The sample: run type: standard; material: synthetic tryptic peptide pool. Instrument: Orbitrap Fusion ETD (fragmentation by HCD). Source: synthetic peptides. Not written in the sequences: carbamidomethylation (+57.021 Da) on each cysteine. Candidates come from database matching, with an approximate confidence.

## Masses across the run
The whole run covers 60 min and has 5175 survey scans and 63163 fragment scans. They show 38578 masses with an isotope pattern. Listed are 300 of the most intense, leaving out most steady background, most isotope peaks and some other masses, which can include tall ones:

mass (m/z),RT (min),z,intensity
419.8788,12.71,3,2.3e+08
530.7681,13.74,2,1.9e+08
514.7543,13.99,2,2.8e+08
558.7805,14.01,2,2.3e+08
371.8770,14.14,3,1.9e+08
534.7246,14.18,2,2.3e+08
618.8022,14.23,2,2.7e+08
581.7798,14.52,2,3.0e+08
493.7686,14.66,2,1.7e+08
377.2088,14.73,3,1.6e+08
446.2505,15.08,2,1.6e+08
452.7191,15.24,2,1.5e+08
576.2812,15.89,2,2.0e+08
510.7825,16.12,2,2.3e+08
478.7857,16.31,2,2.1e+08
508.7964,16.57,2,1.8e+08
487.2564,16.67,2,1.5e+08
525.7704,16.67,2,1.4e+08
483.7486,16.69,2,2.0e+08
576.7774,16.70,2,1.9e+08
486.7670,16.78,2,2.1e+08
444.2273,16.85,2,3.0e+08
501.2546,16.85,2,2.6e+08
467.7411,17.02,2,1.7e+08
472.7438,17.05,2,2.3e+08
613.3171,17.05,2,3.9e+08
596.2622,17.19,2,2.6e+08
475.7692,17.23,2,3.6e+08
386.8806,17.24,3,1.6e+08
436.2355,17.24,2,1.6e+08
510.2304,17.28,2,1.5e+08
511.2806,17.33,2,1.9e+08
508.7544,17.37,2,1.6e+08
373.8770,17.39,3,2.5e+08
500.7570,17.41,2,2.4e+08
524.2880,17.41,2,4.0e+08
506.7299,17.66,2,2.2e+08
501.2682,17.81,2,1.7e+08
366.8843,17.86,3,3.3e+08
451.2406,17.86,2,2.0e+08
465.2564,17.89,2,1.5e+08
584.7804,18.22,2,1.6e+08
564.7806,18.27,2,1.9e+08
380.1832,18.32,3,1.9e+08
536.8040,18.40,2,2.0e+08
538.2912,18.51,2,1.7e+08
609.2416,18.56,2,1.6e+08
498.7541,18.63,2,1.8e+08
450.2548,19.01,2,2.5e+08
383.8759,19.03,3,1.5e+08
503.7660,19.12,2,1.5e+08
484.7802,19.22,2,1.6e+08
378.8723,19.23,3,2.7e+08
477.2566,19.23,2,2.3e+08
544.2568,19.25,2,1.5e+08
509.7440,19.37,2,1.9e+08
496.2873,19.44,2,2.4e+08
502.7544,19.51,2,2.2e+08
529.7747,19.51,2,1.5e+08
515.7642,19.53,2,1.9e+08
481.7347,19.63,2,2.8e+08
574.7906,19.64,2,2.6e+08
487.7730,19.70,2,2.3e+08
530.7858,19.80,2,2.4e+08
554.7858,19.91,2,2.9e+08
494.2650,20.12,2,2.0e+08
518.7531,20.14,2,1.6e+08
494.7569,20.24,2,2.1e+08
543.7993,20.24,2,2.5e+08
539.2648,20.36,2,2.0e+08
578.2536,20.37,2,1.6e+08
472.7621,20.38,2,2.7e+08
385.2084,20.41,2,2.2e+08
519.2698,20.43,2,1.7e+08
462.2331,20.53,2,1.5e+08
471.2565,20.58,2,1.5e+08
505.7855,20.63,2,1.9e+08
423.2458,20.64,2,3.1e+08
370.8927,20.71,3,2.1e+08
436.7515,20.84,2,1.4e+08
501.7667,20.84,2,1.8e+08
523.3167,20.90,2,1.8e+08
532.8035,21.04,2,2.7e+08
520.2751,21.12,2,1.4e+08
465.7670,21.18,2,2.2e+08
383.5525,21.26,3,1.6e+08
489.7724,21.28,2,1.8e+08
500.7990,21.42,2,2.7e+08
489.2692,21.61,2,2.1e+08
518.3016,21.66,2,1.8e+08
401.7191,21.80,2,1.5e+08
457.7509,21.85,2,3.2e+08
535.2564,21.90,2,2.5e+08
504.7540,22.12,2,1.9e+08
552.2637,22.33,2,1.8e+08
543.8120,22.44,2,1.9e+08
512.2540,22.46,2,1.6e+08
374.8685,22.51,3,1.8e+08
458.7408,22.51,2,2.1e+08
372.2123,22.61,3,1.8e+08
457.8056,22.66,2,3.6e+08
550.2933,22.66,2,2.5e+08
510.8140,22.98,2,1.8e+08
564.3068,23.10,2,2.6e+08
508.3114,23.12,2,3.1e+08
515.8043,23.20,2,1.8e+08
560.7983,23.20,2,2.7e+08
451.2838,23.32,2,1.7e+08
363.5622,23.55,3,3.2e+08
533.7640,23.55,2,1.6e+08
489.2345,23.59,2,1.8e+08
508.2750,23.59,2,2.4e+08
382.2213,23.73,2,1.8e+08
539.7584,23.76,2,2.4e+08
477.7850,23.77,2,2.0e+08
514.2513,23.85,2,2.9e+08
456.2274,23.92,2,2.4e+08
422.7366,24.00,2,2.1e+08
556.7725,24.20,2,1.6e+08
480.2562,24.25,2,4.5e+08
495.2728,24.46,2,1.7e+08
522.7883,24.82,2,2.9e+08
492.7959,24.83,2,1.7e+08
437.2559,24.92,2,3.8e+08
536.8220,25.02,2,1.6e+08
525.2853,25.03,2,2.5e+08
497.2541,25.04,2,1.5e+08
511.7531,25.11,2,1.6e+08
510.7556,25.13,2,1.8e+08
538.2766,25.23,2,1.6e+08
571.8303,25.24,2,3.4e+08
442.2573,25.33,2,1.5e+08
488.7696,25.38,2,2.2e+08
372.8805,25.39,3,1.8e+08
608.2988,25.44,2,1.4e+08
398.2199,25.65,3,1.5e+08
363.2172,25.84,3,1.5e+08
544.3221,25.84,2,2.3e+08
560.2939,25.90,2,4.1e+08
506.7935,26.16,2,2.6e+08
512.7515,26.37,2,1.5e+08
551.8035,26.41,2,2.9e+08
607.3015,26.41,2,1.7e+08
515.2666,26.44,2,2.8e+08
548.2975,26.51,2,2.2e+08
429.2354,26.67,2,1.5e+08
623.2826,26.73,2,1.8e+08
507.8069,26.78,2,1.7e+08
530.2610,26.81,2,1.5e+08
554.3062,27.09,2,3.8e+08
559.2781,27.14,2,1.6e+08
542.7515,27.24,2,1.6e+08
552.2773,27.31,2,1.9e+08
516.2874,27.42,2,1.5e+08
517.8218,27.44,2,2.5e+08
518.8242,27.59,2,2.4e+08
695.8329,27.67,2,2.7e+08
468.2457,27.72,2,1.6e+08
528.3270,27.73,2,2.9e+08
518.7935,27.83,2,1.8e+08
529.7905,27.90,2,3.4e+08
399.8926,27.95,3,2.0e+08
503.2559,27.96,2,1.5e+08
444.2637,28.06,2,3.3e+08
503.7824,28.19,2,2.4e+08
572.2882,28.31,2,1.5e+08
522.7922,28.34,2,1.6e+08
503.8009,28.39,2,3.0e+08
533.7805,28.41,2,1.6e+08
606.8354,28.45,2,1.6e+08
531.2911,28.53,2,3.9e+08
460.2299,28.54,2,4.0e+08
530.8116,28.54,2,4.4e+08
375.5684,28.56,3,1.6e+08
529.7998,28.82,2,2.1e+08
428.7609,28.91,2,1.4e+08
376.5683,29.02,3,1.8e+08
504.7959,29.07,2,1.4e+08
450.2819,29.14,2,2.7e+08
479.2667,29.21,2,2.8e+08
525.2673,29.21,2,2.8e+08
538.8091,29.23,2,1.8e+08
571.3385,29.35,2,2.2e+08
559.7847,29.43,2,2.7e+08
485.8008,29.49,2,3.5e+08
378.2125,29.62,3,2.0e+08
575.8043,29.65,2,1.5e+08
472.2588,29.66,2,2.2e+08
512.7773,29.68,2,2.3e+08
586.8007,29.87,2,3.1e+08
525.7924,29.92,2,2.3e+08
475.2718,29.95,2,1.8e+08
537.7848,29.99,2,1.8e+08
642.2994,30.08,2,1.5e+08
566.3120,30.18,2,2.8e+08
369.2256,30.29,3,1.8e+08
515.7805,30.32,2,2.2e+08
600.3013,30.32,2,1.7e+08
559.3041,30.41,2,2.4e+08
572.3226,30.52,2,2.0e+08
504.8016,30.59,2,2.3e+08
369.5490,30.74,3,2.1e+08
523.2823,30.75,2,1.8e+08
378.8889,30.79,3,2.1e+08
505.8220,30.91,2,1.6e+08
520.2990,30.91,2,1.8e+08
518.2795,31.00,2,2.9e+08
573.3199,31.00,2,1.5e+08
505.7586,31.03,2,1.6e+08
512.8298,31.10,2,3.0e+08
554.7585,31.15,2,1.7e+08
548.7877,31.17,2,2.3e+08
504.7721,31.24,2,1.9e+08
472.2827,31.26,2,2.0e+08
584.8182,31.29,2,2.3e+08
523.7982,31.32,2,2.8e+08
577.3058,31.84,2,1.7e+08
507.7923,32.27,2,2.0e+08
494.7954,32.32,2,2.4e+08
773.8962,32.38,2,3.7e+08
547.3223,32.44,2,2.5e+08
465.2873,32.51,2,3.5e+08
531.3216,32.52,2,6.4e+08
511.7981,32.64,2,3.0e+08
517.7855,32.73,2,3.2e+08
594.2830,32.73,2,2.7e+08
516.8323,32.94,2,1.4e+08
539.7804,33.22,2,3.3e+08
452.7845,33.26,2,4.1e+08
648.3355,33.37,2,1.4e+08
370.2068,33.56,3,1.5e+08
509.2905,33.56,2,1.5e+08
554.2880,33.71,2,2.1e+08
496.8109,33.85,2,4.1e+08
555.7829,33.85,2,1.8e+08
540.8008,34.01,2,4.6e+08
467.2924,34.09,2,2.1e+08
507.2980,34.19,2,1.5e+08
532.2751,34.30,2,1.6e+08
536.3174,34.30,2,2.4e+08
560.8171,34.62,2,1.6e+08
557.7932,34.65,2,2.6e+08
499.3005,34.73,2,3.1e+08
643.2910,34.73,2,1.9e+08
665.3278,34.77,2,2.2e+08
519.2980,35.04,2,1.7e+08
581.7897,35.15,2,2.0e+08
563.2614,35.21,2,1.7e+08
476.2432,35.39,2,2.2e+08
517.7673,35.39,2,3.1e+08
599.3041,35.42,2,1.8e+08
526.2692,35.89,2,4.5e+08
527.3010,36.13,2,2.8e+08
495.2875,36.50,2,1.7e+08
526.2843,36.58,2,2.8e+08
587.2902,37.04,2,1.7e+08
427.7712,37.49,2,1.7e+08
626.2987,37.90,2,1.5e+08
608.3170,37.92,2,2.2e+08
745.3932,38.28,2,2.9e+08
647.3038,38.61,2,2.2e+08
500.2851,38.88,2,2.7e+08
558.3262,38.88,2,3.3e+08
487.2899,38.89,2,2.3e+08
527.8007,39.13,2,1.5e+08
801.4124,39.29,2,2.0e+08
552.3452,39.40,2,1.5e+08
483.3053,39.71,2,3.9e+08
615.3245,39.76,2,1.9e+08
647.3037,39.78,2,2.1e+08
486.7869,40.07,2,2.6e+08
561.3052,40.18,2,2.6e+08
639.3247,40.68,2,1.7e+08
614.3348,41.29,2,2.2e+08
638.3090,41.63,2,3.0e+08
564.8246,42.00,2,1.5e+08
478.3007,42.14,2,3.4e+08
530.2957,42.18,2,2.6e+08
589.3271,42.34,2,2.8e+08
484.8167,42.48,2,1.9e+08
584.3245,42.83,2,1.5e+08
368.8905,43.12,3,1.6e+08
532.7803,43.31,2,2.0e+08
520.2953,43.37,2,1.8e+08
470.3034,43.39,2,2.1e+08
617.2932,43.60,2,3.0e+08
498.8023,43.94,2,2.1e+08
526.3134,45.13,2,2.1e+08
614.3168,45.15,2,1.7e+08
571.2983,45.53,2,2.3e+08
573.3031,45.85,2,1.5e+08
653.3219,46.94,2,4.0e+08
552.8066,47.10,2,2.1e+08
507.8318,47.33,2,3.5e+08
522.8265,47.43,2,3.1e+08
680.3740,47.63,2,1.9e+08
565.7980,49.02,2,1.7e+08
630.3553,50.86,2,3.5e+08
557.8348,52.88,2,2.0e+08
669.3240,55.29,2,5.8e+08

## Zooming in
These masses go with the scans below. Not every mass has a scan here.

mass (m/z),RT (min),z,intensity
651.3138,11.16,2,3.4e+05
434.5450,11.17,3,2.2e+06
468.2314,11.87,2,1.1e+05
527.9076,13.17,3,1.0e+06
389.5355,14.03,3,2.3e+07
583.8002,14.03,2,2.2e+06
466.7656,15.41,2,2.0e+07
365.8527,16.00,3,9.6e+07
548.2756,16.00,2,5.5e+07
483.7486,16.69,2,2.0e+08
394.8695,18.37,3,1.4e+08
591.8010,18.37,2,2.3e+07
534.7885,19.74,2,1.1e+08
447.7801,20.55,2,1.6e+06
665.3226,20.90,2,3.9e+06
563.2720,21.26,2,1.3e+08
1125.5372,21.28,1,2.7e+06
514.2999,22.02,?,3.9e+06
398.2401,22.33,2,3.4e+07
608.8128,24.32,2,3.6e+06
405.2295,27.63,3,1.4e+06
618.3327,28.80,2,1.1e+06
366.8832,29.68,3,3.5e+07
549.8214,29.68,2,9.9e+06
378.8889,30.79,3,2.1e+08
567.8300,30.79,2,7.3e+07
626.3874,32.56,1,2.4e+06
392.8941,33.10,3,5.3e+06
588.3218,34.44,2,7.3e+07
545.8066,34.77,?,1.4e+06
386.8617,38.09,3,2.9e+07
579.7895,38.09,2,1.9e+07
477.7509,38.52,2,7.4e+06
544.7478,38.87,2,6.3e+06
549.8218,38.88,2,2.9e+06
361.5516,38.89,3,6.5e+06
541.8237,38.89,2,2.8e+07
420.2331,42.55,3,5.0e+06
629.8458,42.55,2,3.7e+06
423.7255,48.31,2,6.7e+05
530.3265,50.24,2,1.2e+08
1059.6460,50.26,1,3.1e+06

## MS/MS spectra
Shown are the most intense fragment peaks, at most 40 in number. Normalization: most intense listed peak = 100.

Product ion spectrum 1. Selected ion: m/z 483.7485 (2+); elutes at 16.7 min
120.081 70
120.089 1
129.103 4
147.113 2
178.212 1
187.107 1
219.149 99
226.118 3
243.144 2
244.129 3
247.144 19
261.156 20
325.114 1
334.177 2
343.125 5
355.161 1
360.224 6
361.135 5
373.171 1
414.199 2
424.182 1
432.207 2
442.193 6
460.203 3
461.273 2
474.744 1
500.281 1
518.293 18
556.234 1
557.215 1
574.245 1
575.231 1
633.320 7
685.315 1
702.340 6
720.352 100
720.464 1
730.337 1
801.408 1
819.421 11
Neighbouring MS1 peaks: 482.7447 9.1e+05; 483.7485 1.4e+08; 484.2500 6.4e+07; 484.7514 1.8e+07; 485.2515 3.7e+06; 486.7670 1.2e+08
Proposed sequence: FVSDGSINK
How sure: 60%
Could also be: FVSDGTVNK, 30%
Another sequence also explains some of the peaks.
Peak identities for the first candidate: 720.352 = y7, 219.149 = a2, 120.081 = immonium F, 261.156 = y2, 247.144 = b2, 518.293 = y5, 819.421 = y8, 633.320 = y6, 702.340 = y7-H2O, 129.103 = y1-H2O, 244.129 = y2-NH3, 147.113 = y1, 243.144 = y2-H2O, 461.273 = y4, 334.177 = b3, 500.281 = y5-H2O, 801.408 = y8-H2O, 474.744 = parent-H2O²⁺, 187.107 = int(VS), 373.171 = int(DGSI)

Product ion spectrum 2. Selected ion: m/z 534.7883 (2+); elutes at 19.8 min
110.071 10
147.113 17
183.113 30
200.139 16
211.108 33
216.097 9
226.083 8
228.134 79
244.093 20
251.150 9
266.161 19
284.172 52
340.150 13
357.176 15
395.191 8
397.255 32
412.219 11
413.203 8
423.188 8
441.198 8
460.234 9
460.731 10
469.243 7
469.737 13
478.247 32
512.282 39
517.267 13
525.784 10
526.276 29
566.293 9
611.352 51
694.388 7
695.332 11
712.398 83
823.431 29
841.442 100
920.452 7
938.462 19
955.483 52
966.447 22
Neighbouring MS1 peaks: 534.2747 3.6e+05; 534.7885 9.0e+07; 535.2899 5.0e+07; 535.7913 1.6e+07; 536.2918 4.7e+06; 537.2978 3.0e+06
Proposed sequence: LNETVDIHK
How sure: 99%
Peak identities: 841.442 = y7, 712.398 = y6, 228.134 = b2, 284.172 = y2, 955.483 = y8, 611.352 = y5, 512.282 = y4, 211.108 = b2-NH3, 478.247 = y8²⁺, 397.255 = y3, 823.431 = y7-H2O, 526.276 = parent-NH3²⁺, 244.093 = int(NE), 266.161 = y2-H2O, 938.462 = y8-NH3, 147.113 = y1, 200.139 = a2, 357.176 = b3, 340.150 = b3-NH3, 469.737 = y8-NH3²⁺, 412.219 = y7-H2O²⁺, 525.784 = parent-H2O²⁺, 110.071 = immonium H, 251.150 = int(IH), 216.097 = int(NE-CO), 441.198 = b4-NH3, 226.083 = int(NE-H2O), 469.243 = y8-H2O²⁺, 694.388 = y6-H2O

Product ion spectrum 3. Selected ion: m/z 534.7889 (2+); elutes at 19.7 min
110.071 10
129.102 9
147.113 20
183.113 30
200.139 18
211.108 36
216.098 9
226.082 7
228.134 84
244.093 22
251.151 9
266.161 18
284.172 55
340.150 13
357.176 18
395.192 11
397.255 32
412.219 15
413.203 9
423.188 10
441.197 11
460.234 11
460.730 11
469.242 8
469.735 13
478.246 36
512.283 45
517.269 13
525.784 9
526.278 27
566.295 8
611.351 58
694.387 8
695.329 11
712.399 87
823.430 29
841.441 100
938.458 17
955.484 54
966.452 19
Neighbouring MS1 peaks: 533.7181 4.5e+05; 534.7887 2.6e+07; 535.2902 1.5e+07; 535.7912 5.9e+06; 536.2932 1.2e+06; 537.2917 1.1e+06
The same precursor as scan 2 and at about the same time. Recurring here: that scan's y2, y3, y4, y5, y6, y7, y8 and y8²⁺.
Proposed sequence: LNETVDIHK
How sure: 99%
Peak identities: 841.441 = y7, 712.399 = y6, 228.134 = b2, 611.351 = y5, 284.172 = y2, 955.484 = y8, 512.283 = y4, 478.246 = y8²⁺, 211.108 = b2-NH3, 397.255 = y3, 823.430 = y7-H2O, 526.278 = parent-NH3²⁺, 244.093 = int(NE), 147.113 = y1, 357.176 = b3, 200.139 = a2, 266.161 = y2-H2O, 938.458 = y8-NH3, 412.219 = y7-H2O²⁺, 340.150 = b3-NH3, 469.735 = y8-NH3²⁺, 441.197 = b4-NH3, 110.071 = immonium H, 251.151 = int(IH), 129.102 = y1-H2O, 525.784 = parent-H2O²⁺, 216.098 = int(NE-CO), 469.242 = y8-H2O²⁺, 694.387 = y6-H2O, 226.082 = int(NE-H2O)

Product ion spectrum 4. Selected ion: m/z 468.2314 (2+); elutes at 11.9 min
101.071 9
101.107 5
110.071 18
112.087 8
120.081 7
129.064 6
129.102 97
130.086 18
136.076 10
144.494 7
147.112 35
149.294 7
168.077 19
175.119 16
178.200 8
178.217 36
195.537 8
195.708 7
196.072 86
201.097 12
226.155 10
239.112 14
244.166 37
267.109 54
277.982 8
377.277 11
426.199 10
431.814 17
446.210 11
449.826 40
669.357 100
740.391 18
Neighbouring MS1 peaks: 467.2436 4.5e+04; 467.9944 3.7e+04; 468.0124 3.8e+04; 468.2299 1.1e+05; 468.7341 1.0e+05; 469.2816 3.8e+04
Proposed sequence: unidentified

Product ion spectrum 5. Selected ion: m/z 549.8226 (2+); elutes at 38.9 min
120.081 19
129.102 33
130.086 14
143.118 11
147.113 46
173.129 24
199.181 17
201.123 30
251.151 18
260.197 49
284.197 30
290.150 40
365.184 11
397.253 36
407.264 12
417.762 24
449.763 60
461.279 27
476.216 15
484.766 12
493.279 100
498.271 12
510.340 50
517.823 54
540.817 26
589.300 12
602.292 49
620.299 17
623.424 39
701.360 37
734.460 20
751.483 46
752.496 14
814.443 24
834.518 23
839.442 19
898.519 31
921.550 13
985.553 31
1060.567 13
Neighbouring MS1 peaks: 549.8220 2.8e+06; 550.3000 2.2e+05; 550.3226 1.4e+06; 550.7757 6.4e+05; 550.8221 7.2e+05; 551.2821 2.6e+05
Proposed sequence: LSM(+15.99)QILHLK
How sure: 99%
Peak identities: 493.279 = y8²⁺, 449.763 = y7²⁺, 517.823 = parent-CH4SO²⁺, 510.340 = y4, 260.197 = y2, 751.483 = y6, 147.113 = y1, 623.424 = y5, 397.253 = y3, 129.102 = y1-H2O, 985.553 = y8, 898.519 = y7, 201.123 = b2, 461.279 = y8-CH4SO²⁺, 540.817 = parent-H2O²⁺, 173.129 = a2, 417.762 = y7-CH4SO²⁺, 834.518 = y7-CH4SO, 734.460 = y6-NH3, 839.442 = b7, 251.151 = int(LH), 476.216 = b4, 130.086 = y1-NH3, 752.496 = y6 isotope, 921.550 = y8-CH4SO, 484.766 = y8-NH3²⁺, 589.300 = b5

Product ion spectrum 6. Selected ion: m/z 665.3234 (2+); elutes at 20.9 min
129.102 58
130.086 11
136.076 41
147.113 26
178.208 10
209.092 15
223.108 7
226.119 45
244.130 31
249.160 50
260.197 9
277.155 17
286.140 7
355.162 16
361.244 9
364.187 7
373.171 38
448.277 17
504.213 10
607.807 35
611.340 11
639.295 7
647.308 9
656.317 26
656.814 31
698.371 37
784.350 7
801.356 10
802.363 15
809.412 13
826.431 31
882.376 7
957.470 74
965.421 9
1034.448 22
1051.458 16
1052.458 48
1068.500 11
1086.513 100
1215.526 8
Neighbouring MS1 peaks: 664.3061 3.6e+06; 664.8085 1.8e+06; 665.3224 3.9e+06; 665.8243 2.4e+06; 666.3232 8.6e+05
Proposed sequence: DKEMQSYSTLK
How sure: 99%
Peak identities: 1086.513 = y9, 957.470 = y8, 129.102 = y1-H2O, 226.119 = b2-H2O, 136.076 = immonium Y, 373.171 = b3, 698.371 = y6, 607.807 = y10²⁺, 244.130 = b2, 826.431 = y7, 656.814 = parent-NH3²⁺, 147.113 = y1, 656.317 = parent-H2O²⁺, 448.277 = y4, 355.162 = b3-H2O, 809.412 = y7-NH3, 130.086 = y1-NH3, 1068.500 = y9-H2O, 611.340 = y5, 504.213 = b4, 260.197 = y2, 361.244 = y3

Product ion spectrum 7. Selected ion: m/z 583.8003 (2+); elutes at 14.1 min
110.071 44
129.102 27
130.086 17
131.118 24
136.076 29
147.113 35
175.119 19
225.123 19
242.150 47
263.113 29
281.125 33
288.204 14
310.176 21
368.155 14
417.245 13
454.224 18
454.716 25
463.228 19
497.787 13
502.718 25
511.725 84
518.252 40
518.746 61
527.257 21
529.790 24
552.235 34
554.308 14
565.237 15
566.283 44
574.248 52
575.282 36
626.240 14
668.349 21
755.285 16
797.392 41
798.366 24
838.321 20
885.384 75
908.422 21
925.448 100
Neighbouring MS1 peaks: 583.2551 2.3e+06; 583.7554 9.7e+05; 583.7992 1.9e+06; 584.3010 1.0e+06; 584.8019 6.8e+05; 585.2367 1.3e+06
Proposed sequence: LQQENHELR
How sure: 99%
Peak identities: 925.448 = y7, 518.746 = y8-NH3²⁺, 242.150 = b2, 110.071 = immonium H, 797.392 = y6, 518.252 = y8-H2O²⁺, 575.282 = parent-NH3²⁺, 454.716 = y7-NH3²⁺, 668.349 = y5, 908.422 = y7-NH3, 527.257 = y8²⁺, 463.228 = y7²⁺, 175.119 = y1, 225.123 = b2-NH3, 454.224 = y7-H2O²⁺, 288.204 = y2, 554.308 = y4, 417.245 = y3

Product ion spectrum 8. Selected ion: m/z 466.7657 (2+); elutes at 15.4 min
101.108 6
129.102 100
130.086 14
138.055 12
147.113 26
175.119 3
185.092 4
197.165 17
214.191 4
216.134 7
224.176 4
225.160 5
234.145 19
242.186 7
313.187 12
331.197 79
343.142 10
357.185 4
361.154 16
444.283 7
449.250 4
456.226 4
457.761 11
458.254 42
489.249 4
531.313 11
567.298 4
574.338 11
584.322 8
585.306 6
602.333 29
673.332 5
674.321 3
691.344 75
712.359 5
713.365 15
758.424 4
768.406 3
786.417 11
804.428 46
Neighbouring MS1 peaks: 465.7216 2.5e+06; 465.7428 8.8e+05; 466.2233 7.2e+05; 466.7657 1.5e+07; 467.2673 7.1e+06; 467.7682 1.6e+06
Proposed sequence: KICSLPSK
How sure: 99%
Peak identities: 129.102 = y1-H2O, 331.197 = y3, 691.344 = y6, 804.428 = y7, 458.254 = parent-NH3²⁺, 602.333 = b5, 147.113 = y1, 234.145 = y2, 361.154 = int(ICS), 130.086 = y1-NH3, 313.187 = y3-H2O, 531.313 = y5, 786.417 = b7, 574.338 = a5, 457.761 = parent-H2O²⁺, 343.142 = int(ICS-H2O), 584.322 = b5-H2O, 216.134 = y2-H2O, 242.186 = b2, 444.283 = y4, 585.306 = b5-NH3, 101.108 = a1, 225.160 = b2-NH3, 673.332 = y6-H2O, 489.249 = b4, 185.092 = int(PS), 224.176 = b2-H2O, 758.424 = a7, 214.191 = a2, 674.321 = y6-NH3, 768.406 = b7-H2O

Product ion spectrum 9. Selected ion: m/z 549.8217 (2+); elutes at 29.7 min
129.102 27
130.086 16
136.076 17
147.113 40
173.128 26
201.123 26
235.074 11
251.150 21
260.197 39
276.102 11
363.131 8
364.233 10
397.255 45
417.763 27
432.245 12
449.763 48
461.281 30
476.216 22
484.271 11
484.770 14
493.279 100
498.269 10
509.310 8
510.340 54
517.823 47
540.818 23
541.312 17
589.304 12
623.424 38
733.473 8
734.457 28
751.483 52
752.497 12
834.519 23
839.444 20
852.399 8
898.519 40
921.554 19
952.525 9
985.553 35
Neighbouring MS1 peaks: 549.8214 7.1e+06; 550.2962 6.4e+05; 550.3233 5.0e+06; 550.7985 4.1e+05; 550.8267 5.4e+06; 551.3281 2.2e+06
The same precursor as scan 5, but 9 min earlier. Recurring here: scan 5's y3, y4, y5, y6, y7, y7²⁺, y8 and y8²⁺.
Proposed sequence: LSM(+15.99)QILHLK
How sure: 99%
Peak identities: 493.279 = y8²⁺, 510.340 = y4, 751.483 = y6, 449.763 = y7²⁺, 517.823 = parent-CH4SO²⁺, 397.255 = y3, 898.519 = y7, 147.113 = y1, 260.197 = y2, 623.424 = y5, 985.553 = y8, 461.281 = y8-CH4SO²⁺, 734.457 = y6-NH3, 129.102 = y1-H2O, 417.763 = y7-CH4SO²⁺, 173.128 = a2, 201.123 = b2, 540.818 = parent-H2O²⁺, 834.519 = y7-CH4SO, 476.216 = b4, 251.150 = int(LH), 839.444 = b7, 921.554 = y8-CH4SO, 541.312 = parent-NH3²⁺, 130.086 = y1-NH3, 484.770 = y8-NH3²⁺, 589.304 = b5, 752.497 = y6 isotope, 276.102 = int(M(+15.99)Q), 235.074 = int(SM(+15.99)), 484.271 = y8-H2O²⁺, 364.233 = int(ILH), 952.525 = b8, 363.131 = int(SM(+15.99)Q)

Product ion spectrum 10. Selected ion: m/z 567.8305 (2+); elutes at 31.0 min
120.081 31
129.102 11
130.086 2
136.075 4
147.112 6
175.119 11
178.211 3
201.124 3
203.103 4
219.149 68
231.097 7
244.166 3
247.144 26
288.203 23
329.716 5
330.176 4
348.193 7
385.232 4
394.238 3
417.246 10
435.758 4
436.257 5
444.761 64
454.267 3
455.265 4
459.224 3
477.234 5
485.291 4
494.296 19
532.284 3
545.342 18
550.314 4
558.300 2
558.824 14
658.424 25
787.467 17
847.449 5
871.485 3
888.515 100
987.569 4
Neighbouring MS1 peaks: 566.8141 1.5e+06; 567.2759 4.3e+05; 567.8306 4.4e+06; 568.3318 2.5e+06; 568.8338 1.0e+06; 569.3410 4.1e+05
Proposed sequence: FVTELKELR
How sure: 99%
Peak identities: 888.515 = y7, 219.149 = a2, 444.761 = y7²⁺, 120.081 = immonium F, 247.144 = b2, 658.424 = y5, 288.203 = y2, 494.296 = y8²⁺, 545.342 = y4, 787.467 = y6, 558.824 = parent-H2O²⁺, 175.119 = y1, 417.246 = y3, 231.097 = int(TE), 348.193 = b3, 847.449 = b7, 477.234 = b4, 329.716 = y5²⁺, 385.232 = y6-H2O²⁺, 485.291 = y8-H2O²⁺, 435.758 = y7-H2O²⁺, 203.103 = int(TE-CO), 201.124 = int(VT), 459.224 = b4-H2O, 871.485 = y7-NH3, 394.238 = y6²⁺

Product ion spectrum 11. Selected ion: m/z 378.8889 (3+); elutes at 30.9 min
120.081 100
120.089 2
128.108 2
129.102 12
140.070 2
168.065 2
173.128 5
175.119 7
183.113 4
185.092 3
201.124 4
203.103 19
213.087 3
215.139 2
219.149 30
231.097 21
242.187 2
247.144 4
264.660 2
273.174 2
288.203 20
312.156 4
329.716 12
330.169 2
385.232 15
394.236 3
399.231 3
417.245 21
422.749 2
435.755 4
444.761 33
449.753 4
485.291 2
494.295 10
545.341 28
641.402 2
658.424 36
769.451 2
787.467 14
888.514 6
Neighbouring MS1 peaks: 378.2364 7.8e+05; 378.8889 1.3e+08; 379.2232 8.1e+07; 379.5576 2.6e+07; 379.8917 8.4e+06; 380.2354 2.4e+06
The same neutral mass as scan 10, at another charge and at about the same time. Recurring here: that scan's y4, y5, y5²⁺, y6, y6²⁺, y7, y7²⁺ and y8²⁺.
Proposed sequence: FVTELKELR
How sure: 99%
Peak identities: 120.081 = immonium F, 658.424 = y5, 444.761 = y7²⁺, 219.149 = a2, 545.341 = y4, 231.097 = int(TE), 417.245 = y3, 288.203 = y2, 203.103 = int(TE-CO), 385.232 = y6-H2O²⁺, 787.467 = y6, 329.716 = y5²⁺, 494.295 = y8²⁺, 175.119 = y1, 888.514 = y7, 173.128 = int(VT-CO), 201.124 = int(VT), 312.156 = int(VTE-H2O), 435.755 = y7-H2O²⁺, 183.113 = int(VT-H2O), 247.144 = b2, 394.236 = y6²⁺, 399.231 = y3-H2O, 213.087 = int(TE-H2O), 273.174 = y4²⁺, 242.187 = int(LK), 485.291 = y8-H2O²⁺, 641.402 = y5-NH3, 264.660 = y4-NH3²⁺, 330.169 = int(VTE), 769.451 = y6-H2O

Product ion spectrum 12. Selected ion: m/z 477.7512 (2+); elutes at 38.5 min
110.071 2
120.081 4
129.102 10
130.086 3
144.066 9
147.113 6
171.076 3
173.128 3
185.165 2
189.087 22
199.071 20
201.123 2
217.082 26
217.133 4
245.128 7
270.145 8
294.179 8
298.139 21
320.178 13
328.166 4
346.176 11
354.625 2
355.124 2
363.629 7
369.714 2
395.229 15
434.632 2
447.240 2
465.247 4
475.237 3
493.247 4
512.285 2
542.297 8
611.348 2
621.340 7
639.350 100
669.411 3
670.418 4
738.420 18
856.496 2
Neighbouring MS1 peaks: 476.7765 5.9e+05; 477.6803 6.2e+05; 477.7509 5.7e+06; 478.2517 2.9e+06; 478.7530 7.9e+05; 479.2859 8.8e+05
Proposed sequence: none found

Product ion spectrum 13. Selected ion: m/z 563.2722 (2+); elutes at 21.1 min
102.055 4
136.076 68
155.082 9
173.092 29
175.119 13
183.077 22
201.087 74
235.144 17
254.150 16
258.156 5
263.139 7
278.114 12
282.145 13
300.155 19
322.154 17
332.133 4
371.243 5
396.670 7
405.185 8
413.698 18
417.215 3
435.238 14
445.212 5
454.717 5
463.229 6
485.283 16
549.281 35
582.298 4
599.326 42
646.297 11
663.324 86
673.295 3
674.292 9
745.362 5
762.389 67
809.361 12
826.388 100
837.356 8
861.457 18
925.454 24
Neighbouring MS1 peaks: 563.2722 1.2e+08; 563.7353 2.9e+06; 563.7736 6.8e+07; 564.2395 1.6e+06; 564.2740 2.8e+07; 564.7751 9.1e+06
Proposed sequence: EAVYNNIM(+15.99)R
How sure: 99%
Peak identities: 826.388 = y6, 663.324 = y5, 201.087 = b2, 136.076 = immonium Y, 762.389 = y6-CH4SO, 599.326 = y5-CH4SO, 549.281 = y4, 173.092 = a2, 925.454 = y7, 183.077 = b2-H2O, 300.155 = b3, 413.698 = y6²⁺, 861.457 = y7-CH4SO, 235.144 = int(VY-CO), 322.154 = y2, 485.283 = y4-CH4SO, 435.238 = y3, 282.145 = b3-H2O, 175.119 = y1, 278.114 = int(YN), 809.361 = y6-NH3, 646.297 = y5-NH3, 405.185 = y6-NH3²⁺, 263.139 = int(VY), 258.156 = y2-CH4SO, 445.212 = b4-H2O, 371.243 = y3-CH4SO, 454.717 = y7-NH3²⁺, 102.055 = a1, 673.295 = b6-H2O

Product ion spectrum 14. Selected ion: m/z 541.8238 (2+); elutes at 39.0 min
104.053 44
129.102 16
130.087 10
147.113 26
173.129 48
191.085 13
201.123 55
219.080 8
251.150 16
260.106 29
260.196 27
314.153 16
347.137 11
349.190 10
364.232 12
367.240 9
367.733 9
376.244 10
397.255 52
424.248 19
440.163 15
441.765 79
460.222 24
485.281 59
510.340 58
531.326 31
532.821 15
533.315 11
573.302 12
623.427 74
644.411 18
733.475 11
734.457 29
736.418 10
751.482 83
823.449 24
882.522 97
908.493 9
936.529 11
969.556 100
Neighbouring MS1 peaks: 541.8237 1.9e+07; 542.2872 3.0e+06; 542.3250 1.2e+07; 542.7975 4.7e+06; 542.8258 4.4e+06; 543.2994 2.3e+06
Compared with scan 9, this peptide measures about 16.00 Da lighter. Recurring here: that scan's b2, y1, y2, y3, y4, y5 and y6. Moved by the same mass: that scan's b4 to 460.222, b5 to 573.302, b7 to 823.449, b8 to 936.529, y7 to 882.522.
Proposed sequence: LSMQILHLK
How sure: 99%
Peak identities: 969.556 = y8, 882.522 = y7, 751.482 = y6, 441.765 = y7²⁺, 623.427 = y5, 485.281 = y8²⁺, 510.340 = y4, 201.123 = b2, 397.255 = y3, 173.129 = a2, 104.053 = immonium M, 734.457 = y6-NH3, 260.106 = int(MQ), 260.196 = y2, 147.113 = y1, 823.449 = b7, 460.222 = b4, 251.150 = int(LH), 129.102 = y1-H2O, 314.153 = b3-H2O, 532.821 = parent-H2O²⁺, 191.085 = int(SM-CO), 364.232 = int(ILH), 573.302 = b5, 533.315 = parent-NH3²⁺, 347.137 = int(SMQ), 936.529 = b8, 376.244 = y6²⁺, 130.087 = y1-NH3, 367.733 = y6-NH3²⁺, 219.080 = int(SM)

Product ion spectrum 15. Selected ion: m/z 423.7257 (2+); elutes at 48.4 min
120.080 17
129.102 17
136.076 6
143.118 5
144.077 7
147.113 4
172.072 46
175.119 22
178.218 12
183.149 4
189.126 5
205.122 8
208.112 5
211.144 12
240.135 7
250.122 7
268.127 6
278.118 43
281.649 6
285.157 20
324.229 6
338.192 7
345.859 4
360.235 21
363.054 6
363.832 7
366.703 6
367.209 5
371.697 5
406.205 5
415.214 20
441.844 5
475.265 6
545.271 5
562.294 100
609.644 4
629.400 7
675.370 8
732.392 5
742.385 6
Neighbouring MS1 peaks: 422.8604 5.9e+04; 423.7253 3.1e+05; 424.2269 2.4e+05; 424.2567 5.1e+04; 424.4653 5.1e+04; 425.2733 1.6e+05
Proposed sequence: NGISDGKR
How sure: 99%
Peak identities: 562.294 = y5, 172.072 = b2, 175.119 = y1, 360.235 = y3, 415.214 = parent-NH3²⁺, 285.157 = b3, 338.192 = y6²⁺, 144.077 = a2, 366.703 = y7²⁺, 281.649 = y5²⁺, 475.265 = y4, 268.127 = b3-NH3, 367.209 = y7²⁺ isotope, 545.271 = y5-NH3, 732.392 = y7

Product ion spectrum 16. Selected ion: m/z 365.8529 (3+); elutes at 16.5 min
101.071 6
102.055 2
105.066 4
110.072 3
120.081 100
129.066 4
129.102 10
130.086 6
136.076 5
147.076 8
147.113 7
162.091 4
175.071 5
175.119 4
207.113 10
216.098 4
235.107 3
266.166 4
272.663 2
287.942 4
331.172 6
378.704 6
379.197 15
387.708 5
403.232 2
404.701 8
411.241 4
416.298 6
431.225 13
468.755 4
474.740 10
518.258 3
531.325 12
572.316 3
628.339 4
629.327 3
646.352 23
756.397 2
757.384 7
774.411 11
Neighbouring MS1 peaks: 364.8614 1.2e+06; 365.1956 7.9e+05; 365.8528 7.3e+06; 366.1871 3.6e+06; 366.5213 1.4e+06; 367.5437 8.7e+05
Proposed sequence: FSSQDDRLK
How sure: 99%
Peak identities: 120.081 = immonium F, 646.352 = y5, 379.197 = y6-NH3²⁺, 431.225 = y7²⁺, 531.325 = y4, 774.411 = y6, 129.102 = y1-H2O, 474.740 = y8²⁺, 207.113 = a2, 147.076 = int(SS-CO), 757.384 = y6-NH3, 147.113 = y1, 416.298 = y3, 378.704 = y6-H2O²⁺, 101.071 = immonium Q, 130.086 = y1-NH3, 387.708 = y6²⁺, 175.071 = int(SS), 216.098 = int(SQ), 628.339 = y5-H2O, 266.166 = y4²⁺, 629.327 = y5-NH3, 235.107 = b2, 756.397 = y6-H2O

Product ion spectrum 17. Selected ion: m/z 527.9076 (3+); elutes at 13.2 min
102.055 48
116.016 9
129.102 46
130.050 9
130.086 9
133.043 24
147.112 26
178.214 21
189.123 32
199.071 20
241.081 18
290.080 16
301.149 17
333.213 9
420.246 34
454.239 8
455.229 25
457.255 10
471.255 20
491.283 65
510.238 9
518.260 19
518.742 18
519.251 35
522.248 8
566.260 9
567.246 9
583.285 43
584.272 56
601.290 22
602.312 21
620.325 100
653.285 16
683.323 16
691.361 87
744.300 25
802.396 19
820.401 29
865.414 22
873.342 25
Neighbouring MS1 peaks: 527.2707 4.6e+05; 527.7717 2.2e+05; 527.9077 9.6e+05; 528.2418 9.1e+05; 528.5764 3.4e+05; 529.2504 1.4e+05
Proposed sequence: ESKQECEAEASSVK
How sure: 99%
Peak identities: 620.325 = y6, 691.361 = y7, 491.283 = y5, 584.272 = b5-H2O, 102.055 = a1, 129.102 = y1-H2O, 420.246 = y4, 820.401 = y8, 147.112 = y1, 873.342 = b7-H2O, 744.300 = b6-H2O, 455.229 = b4-H2O, 133.043 = immonium C(cam), 602.312 = y6-H2O, 199.071 = b2-H2O, 802.396 = y8-H2O, 290.080 = int(EC), 683.323 = y12²⁺, 333.213 = y3, 130.086 = y1-NH3

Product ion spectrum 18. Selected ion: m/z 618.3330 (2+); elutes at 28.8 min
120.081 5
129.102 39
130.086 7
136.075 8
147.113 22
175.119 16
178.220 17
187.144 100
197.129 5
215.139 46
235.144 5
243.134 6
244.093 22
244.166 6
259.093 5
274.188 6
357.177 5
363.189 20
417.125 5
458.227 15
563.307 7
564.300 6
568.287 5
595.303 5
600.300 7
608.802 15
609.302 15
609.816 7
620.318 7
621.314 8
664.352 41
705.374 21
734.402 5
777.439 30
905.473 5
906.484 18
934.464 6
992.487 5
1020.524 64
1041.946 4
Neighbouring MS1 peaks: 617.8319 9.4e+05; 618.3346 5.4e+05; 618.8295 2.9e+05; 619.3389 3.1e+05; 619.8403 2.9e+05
Proposed sequence: TLNEITTVTDK isolated at M+1
How sure: 99%
Peak identities: 187.144 = a2, 1020.524 = y9, 215.139 = b2, 664.352 = y6, 129.102 = y1-H2O, 777.439 = y7, 147.113 = y1, 244.093 = int(NE), 363.189 = y3, 906.484 = y8, 458.227 = b4, 130.086 = y1-NH3, 563.307 = y5, 564.300 = y5 isotope, 243.134 = int(EI), 357.177 = int(LNE), 197.129 = b2-H2O

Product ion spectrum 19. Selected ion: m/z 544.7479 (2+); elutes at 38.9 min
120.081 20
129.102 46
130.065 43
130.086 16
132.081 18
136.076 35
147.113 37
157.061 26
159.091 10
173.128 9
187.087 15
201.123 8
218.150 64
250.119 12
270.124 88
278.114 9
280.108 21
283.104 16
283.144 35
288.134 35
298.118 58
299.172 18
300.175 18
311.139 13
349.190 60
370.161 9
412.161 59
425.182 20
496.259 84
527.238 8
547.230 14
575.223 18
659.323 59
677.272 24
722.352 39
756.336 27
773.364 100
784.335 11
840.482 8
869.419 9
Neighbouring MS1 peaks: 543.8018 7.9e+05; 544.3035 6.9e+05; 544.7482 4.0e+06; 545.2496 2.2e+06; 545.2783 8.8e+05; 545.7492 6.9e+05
Proposed sequence: EWNYFMAK
How sure: 99%
Peak identities: 773.364 = y6, 496.259 = y4, 218.150 = y2, 349.190 = y3, 412.161 = b3-H2O, 659.323 = y5, 298.118 = b2-H2O, 129.102 = y1-H2O, 147.113 = y1, 288.134 = a2, 136.076 = immonium Y, 283.144 = int(YF-CO), 756.336 = y6-NH3, 425.182 = int(NYF), 120.081 = immonium F, 575.223 = b4-H2O, 130.086 = y1-NH3, 311.139 = int(YF), 250.119 = int(NY-CO), 159.091 = immonium W, 278.114 = int(NY), 201.123 = y2-NH3

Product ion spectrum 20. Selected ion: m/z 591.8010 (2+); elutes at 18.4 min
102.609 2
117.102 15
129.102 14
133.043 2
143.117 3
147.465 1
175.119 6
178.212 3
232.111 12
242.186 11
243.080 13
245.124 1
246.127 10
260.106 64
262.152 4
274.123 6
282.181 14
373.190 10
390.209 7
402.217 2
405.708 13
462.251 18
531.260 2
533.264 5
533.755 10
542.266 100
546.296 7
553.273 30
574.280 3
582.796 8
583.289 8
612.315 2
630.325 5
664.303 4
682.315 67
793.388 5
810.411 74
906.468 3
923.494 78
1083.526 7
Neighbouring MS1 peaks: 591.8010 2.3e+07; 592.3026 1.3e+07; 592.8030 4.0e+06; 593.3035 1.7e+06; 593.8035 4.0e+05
Proposed sequence: VCLKEYQSR
How sure: 99%
Peak identities: 542.266 = y8²⁺, 923.494 = y7, 810.411 = y6, 682.315 = y5, 260.106 = b2, 553.273 = y4, 462.251 = y7²⁺, 405.708 = y6²⁺, 232.111 = a2, 242.186 = int(LK), 246.127 = int(CL-CO), 373.190 = b3, 533.755 = y8-NH3²⁺, 583.289 = parent-NH3²⁺, 582.796 = parent-H2O²⁺, 1083.526 = y8, 390.209 = y3, 175.119 = y1, 274.123 = int(CL), 793.388 = b6, 630.325 = b5, 533.264 = y8-H2O²⁺, 262.152 = y2, 664.303 = y5-H2O, 906.468 = y7-NH3, 612.315 = b5-H2O, 402.217 = int(CLK), 133.043 = immonium C(cam), 531.260 = int(CLKE), 245.124 = y2-NH3

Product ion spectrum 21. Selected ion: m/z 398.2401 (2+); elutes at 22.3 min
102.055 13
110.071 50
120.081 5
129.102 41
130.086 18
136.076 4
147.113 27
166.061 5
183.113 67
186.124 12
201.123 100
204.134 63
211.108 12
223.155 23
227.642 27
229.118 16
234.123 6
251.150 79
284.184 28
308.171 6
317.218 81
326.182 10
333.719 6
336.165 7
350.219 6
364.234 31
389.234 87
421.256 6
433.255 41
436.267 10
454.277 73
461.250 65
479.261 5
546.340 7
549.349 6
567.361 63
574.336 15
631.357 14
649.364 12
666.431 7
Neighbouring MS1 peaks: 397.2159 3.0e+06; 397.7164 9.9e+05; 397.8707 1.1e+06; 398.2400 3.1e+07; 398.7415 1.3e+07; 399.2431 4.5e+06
Proposed sequence: EVLHLGK
How sure: 99%
Peak identities: 201.123 = a2, 389.234 = parent-H2O²⁺, 317.218 = y3, 251.150 = int(LH), 454.277 = y4, 461.250 = b4-H2O, 567.361 = y5, 204.134 = y2, 110.071 = immonium H, 129.102 = y1-H2O, 364.234 = int(LHL), 284.184 = y5²⁺, 147.113 = y1, 227.642 = y4²⁺, 223.155 = int(LH-CO), 130.086 = y1-NH3, 229.118 = b2, 574.336 = b5-H2O, 631.357 = b6-H2O, 102.055 = a1, 211.108 = b2-H2O, 186.124 = y2-H2O, 649.364 = b6, 436.267 = y4-H2O, 666.431 = y6, 421.256 = int(LHLG), 308.171 = int(HLG), 333.719 = y6²⁺, 350.219 = int(VLH), 479.261 = b4

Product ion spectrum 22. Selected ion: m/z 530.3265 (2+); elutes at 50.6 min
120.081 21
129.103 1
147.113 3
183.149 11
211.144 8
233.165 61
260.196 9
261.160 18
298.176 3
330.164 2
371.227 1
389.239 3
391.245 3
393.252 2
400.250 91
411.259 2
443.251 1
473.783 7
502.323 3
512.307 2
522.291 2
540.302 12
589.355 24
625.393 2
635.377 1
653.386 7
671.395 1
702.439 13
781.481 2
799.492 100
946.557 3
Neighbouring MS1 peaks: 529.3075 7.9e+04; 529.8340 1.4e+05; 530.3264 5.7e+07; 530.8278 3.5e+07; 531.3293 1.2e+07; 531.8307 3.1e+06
Proposed sequence: IFPLSLELK
How sure: 99%
Peak identities: 799.492 = y7, 400.250 = y7²⁺, 233.165 = a2, 589.355 = y5, 120.081 = immonium F, 261.160 = b2, 702.439 = y6, 540.302 = int(PLSLE), 183.149 = int(PL-CO), 260.196 = y2, 211.144 = int(PL), 653.386 = int(PLSLEL), 473.783 = y8²⁺, 946.557 = y8, 391.245 = y7-H2O²⁺, 147.113 = y1, 389.239 = y3, 298.176 = int(PLS), 502.323 = y4, 330.164 = int(SLE), 781.481 = y7-H2O, 411.259 = int(PLSL), 371.227 = y3-H2O, 129.103 = y1-H2O, 443.251 = int(LSLE)

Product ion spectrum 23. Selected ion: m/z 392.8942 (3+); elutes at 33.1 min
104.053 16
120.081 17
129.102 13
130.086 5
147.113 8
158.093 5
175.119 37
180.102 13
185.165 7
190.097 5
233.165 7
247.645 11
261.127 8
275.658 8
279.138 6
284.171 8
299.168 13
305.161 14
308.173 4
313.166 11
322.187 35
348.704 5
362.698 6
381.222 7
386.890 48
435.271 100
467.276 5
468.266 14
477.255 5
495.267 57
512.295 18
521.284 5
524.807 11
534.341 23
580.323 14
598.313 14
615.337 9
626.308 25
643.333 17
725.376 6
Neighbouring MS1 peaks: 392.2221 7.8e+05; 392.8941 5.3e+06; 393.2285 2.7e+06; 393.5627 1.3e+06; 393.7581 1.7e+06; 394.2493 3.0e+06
Proposed sequence: QIRNMVIFR
How sure: 99%
Peak identities: 435.271 = y3, 495.267 = b4-NH3, 386.890 = parent-H2O³⁺, 175.119 = y1, 322.187 = y2, 626.308 = b5-NH3, 534.341 = y4, 512.295 = b4, 643.333 = b5, 120.081 = immonium F, 104.053 = immonium M, 305.161 = y2-NH3, 468.266 = y7²⁺, 524.807 = y8²⁺, 247.645 = b4-H2O²⁺, 313.166 = b5-H2O²⁺, 615.337 = a5, 381.222 = b3-NH3, 362.698 = b6-H2O²⁺, 725.376 = b6-NH3, 158.093 = y1-NH3

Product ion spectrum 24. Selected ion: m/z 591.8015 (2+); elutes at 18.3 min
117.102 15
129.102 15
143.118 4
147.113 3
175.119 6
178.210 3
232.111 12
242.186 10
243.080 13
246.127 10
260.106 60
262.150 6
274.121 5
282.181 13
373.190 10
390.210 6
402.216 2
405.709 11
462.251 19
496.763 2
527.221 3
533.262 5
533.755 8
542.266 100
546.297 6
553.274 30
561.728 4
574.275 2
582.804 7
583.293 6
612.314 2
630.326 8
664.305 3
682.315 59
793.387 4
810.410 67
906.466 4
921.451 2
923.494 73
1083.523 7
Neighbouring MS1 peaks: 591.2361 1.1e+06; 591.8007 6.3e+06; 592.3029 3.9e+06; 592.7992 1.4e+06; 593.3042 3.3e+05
The same precursor as scan 20 and at about the same time. Recurring here: that scan's y4, y5, y6, y6²⁺, y7, y7²⁺, y8 and y8²⁺.
Proposed sequence: VCLKEYQSR
How sure: 99%
Peak identities: 542.266 = y8²⁺, 923.494 = y7, 810.410 = y6, 260.106 = b2, 682.315 = y5, 553.274 = y4, 462.251 = y7²⁺, 232.111 = a2, 405.709 = y6²⁺, 242.186 = int(LK), 373.190 = b3, 246.127 = int(CL-CO), 630.326 = b5, 533.755 = y8-NH3²⁺, 1083.523 = y8, 262.150 = y2, 583.293 = parent-NH3²⁺, 390.210 = y3, 175.119 = y1, 274.121 = int(CL), 533.262 = y8-H2O²⁺, 793.387 = b6, 906.466 = y7-NH3, 664.305 = y5-H2O, 402.216 = int(CLK), 612.314 = b5-H2O, 921.451 = b7

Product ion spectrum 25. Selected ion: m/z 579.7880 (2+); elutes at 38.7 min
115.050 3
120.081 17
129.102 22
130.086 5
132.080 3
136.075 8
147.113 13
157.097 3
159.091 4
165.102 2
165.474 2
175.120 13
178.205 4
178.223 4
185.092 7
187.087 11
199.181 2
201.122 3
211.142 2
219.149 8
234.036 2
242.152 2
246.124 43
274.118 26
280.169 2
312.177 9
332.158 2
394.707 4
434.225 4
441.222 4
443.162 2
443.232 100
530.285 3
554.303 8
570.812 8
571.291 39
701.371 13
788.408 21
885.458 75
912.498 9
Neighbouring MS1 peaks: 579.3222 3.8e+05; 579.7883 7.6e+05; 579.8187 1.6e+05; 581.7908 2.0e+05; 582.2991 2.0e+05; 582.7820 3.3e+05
Proposed sequence: SWPSFLEHR
How sure: 99%
Peak identities: 443.232 = y7²⁺, 885.458 = y7, 246.124 = a2, 274.118 = b2, 788.408 = y6, 120.081 = immonium F, 701.371 = y5, 175.120 = y1, 312.177 = y2, 554.303 = y4, 185.092 = int(PS), 441.222 = y3, 159.091 = immonium W, 394.707 = y6²⁺, 434.225 = y7-H2O²⁺, 157.097 = int(PS-CO), 332.158 = int(PSF)

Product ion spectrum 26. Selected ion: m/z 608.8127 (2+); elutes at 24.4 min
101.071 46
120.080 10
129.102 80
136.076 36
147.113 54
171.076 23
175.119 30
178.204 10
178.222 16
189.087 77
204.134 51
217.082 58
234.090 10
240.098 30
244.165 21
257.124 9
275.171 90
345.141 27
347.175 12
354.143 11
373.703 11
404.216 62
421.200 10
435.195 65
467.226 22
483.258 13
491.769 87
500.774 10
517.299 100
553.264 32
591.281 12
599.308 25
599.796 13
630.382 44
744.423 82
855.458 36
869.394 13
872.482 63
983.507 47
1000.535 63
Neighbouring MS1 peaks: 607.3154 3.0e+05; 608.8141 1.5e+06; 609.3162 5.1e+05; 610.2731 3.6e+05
Proposed sequence: SEQQNILEAGK
How sure: 99%
Peak identities: 517.299 = y5, 275.171 = y3, 491.769 = y9-H2O²⁺, 744.423 = y7, 129.102 = y1-H2O, 189.087 = a2, 872.482 = y8, 1000.535 = y9, 404.216 = y4, 217.082 = b2, 147.113 = y1, 204.134 = y2, 983.507 = y9-NH3, 101.071 = immonium Q, 630.382 = y6, 855.458 = y8-NH3, 345.141 = b3, 500.774 = y9²⁺, 257.124 = int(QQ)

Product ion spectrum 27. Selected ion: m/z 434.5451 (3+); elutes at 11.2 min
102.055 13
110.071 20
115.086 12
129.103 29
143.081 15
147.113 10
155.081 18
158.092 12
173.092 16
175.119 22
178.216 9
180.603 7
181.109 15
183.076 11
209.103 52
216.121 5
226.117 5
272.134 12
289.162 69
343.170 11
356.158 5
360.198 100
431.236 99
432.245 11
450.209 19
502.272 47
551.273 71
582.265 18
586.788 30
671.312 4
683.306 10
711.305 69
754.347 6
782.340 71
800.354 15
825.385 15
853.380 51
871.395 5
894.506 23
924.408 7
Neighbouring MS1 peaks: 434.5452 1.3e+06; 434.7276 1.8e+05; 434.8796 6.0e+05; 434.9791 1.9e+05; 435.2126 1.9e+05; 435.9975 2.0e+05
Proposed sequence: EAGARDEAAAAGGR
How sure: 99%
Peak identities: 360.198 = y4, 431.236 = y5, 782.340 = b8-H2O, 551.273 = y12²⁺, 711.305 = b7-H2O, 289.162 = y3, 853.380 = b9-H2O, 502.272 = y6, 586.788 = y13²⁺, 175.119 = y1, 582.265 = b6-H2O, 173.092 = a2, 143.081 = int(AA), 800.354 = b8, 102.055 = a1, 115.086 = int(AA-CO), 272.134 = y3-NH3, 158.092 = y1-NH3, 432.245 = y5 isotope, 183.076 = b2-H2O, 343.170 = y4-NH3, 924.408 = b10-H2O, 180.603 = y4²⁺, 356.158 = b7-H2O²⁺, 871.395 = b9, 216.121 = y5²⁺

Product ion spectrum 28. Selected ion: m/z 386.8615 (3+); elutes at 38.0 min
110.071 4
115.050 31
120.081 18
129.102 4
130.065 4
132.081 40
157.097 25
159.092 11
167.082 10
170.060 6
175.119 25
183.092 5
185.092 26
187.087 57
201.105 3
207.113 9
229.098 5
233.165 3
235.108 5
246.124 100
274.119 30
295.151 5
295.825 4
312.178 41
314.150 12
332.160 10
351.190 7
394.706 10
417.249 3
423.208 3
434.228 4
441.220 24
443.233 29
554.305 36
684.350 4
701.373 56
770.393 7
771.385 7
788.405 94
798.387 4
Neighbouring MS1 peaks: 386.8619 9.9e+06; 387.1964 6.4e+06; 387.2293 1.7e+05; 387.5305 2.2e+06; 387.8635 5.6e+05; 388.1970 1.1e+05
Same neutral mass as scan 25, at another charge. Recurring here: scan 25's y1, y2, y3, y4, y5, y6, y6²⁺ and y7²⁺.
Proposed sequence: SWPSFLEHR
How sure: 99%
Peak identities: 246.124 = a2, 788.405 = y6, 701.373 = y5, 312.178 = y2, 554.305 = y4, 274.119 = b2, 443.233 = y7²⁺, 185.092 = int(PS), 157.097 = int(PS-CO), 175.119 = y1, 441.220 = y3, 120.081 = immonium F, 314.150 = int(PSF-H2O), 159.092 = immonium W, 332.160 = int(PSF), 167.082 = int(PS-H2O), 394.706 = y6²⁺, 207.113 = int(SF-CO), 351.190 = y5²⁺, 771.385 = y6-NH3, 770.393 = y6-H2O, 295.151 = y2-NH3, 235.108 = int(SF), 110.071 = immonium H, 684.350 = y5-NH3, 295.825 = y7³⁺, 434.228 = y7-H2O²⁺, 423.208 = y3-H2O

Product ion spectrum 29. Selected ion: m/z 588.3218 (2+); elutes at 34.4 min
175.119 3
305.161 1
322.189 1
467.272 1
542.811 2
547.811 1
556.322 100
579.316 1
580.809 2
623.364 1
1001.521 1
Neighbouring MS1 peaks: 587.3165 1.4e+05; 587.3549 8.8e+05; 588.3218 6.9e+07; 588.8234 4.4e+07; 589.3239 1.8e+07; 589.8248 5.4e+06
Proposed sequence: (-17.03)-QIRNM(+15.99)VIFR
How sure: 90%
Peak identities: 556.322 = parent-CH4SO²⁺, 175.119 = y1, 305.161 = y2-NH3, 579.316 = parent-H2O²⁺, 322.189 = y2, 1001.521 = b8

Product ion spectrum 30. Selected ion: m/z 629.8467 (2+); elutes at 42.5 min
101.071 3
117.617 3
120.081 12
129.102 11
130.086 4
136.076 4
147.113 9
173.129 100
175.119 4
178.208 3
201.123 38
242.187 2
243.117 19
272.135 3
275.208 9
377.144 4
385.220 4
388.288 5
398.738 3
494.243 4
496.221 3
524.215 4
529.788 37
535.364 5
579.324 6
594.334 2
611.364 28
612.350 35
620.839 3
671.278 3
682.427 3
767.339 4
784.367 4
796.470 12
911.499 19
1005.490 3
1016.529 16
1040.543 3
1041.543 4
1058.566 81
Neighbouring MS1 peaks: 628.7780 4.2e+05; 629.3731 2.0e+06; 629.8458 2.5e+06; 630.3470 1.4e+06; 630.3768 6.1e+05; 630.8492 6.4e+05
Proposed sequence: TVFDNFFIKK
How sure: 99%
Peak identities: 173.129 = a2, 1058.566 = y8, 201.123 = b2, 529.788 = y8²⁺, 911.499 = y7, 120.081 = immonium F, 796.470 = y6, 129.102 = y1-H2O, 275.208 = y2, 147.113 = y1, 579.324 = y9²⁺, 388.288 = y3, 535.364 = y4, 1041.543 = y8-NH3, 130.086 = y1-NH3, 524.215 = int(FDNF), 377.144 = int(FDN), 620.839 = parent-H2O²⁺, 398.738 = y6²⁺, 682.427 = y5, 242.187 = int(IK)

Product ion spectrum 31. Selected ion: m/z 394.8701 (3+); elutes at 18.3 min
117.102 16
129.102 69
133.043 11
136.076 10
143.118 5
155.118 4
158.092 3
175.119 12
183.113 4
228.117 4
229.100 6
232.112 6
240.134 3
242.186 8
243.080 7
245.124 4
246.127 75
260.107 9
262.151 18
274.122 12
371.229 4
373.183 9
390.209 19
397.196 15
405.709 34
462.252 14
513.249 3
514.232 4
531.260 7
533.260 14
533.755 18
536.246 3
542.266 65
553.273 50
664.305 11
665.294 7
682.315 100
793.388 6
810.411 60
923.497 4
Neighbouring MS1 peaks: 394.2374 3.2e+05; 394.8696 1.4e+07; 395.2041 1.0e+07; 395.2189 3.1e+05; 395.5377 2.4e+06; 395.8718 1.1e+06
The same neutral mass as scan 24, at another charge and at about the same time. Recurring here: scan 24's y3, y4, y5, y6, y6²⁺, y7, y7²⁺ and y8²⁺.
Proposed sequence: VCLKEYQSR
How sure: 99%
Peak identities: 682.315 = y5, 246.127 = int(CL-CO), 542.266 = y8²⁺, 810.411 = y6, 553.273 = y4, 405.709 = y6²⁺, 390.209 = y3, 533.755 = y8-NH3²⁺, 262.151 = y2, 397.196 = b6²⁺, 533.260 = y8-H2O²⁺, 462.252 = y7²⁺, 274.122 = int(CL), 175.119 = y1, 133.043 = immonium C(cam), 664.305 = y5-H2O, 136.076 = immonium Y, 260.107 = b2, 242.186 = int(LK), 531.260 = int(CLKE), 665.294 = y5-NH3, 232.112 = a2, 793.388 = b6, 371.229 = int(LKE), 923.497 = y7, 245.124 = y2-NH3, 158.092 = y1-NH3, 536.246 = y4-NH3

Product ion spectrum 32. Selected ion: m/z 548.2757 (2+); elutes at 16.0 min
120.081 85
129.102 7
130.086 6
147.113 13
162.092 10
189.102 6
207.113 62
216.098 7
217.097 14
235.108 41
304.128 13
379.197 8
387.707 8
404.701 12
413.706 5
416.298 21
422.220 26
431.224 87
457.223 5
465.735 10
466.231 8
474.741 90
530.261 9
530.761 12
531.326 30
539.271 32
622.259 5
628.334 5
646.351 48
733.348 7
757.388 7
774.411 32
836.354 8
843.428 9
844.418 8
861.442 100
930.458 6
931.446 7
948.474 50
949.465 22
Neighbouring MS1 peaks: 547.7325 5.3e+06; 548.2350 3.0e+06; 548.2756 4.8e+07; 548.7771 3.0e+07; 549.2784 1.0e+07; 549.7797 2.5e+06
Same neutral mass as scan 16, at another charge. Shared peaks include scan 16's y1, y3, y4, y5, y6, y6²⁺, y7²⁺ and y8²⁺.
Proposed sequence: FSSQDDRLK
How sure: 99%
Peak identities: 861.442 = y7, 474.741 = y8²⁺, 431.224 = y7²⁺, 120.081 = immonium F, 207.113 = a2, 948.474 = y8, 646.351 = y5, 235.108 = b2, 539.271 = parent-H2O²⁺, 774.411 = y6, 531.326 = y4, 422.220 = y7-H2O²⁺, 949.465 = y8 isotope, 416.298 = y3, 217.097 = b2-H2O, 304.128 = b3-H2O, 147.113 = y1, 465.735 = y8-H2O²⁺, 843.428 = y7-H2O, 844.418 = y7-NH3, 466.231 = y8-H2O²⁺ isotope, 387.707 = y6²⁺, 379.197 = y6-NH3²⁺, 836.354 = b7, 757.388 = y6-NH3, 129.102 = y1-H2O, 216.098 = int(SQ), 930.458 = y8-H2O, 130.086 = y1-NH3

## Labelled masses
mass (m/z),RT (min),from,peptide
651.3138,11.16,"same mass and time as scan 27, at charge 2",EAGARDEAAAAGGR
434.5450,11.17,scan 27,EAGARDEAAAAGGR
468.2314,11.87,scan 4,unassigned
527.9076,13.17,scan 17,ESKQECEAEASSVK
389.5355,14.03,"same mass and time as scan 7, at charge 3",LQQENHELR
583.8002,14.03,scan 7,LQQENHELR
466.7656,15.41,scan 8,KICSLPSK
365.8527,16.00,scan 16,FSSQDDRLK
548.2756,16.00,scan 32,FSSQDDRLK
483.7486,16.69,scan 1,FVSDGSINK (uncertain)
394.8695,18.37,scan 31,VCLKEYQSR
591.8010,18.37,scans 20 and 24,VCLKEYQSR
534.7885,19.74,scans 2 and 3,LNETVDIHK
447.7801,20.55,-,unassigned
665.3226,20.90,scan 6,DKEMQSYSTLK
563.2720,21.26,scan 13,EAVYNNIM(+15.99)R
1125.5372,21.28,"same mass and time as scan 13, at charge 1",EAVYNNIM(+15.99)R
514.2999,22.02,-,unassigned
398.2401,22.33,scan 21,EVLHLGK
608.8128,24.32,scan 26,SEQQNILEAGK
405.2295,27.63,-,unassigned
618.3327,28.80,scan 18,TLNEITTVTDK isolated at M+1
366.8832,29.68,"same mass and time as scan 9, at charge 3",LSM(+15.99)QILHLK
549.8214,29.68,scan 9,LSM(+15.99)QILHLK
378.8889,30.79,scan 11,FVTELKELR
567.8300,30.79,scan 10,FVTELKELR
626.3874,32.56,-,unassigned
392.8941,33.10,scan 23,QIRNMVIFR
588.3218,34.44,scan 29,(-17.03)-QIRNM(+15.99)VIFR
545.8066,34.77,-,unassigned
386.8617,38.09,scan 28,SWPSFLEHR
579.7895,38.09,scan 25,SWPSFLEHR
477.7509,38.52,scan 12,unassigned
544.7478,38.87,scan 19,EWNYFMAK
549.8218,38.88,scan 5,LSM(+15.99)QILHLK
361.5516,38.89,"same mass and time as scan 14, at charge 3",LSMQILHLK
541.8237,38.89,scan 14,LSMQILHLK
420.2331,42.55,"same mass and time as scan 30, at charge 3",TVFDNFFIKK
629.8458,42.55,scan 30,TVFDNFFIKK
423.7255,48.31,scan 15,NGISDGKR
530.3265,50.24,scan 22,IFPLSLELK
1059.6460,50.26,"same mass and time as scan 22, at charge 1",IFPLSLELK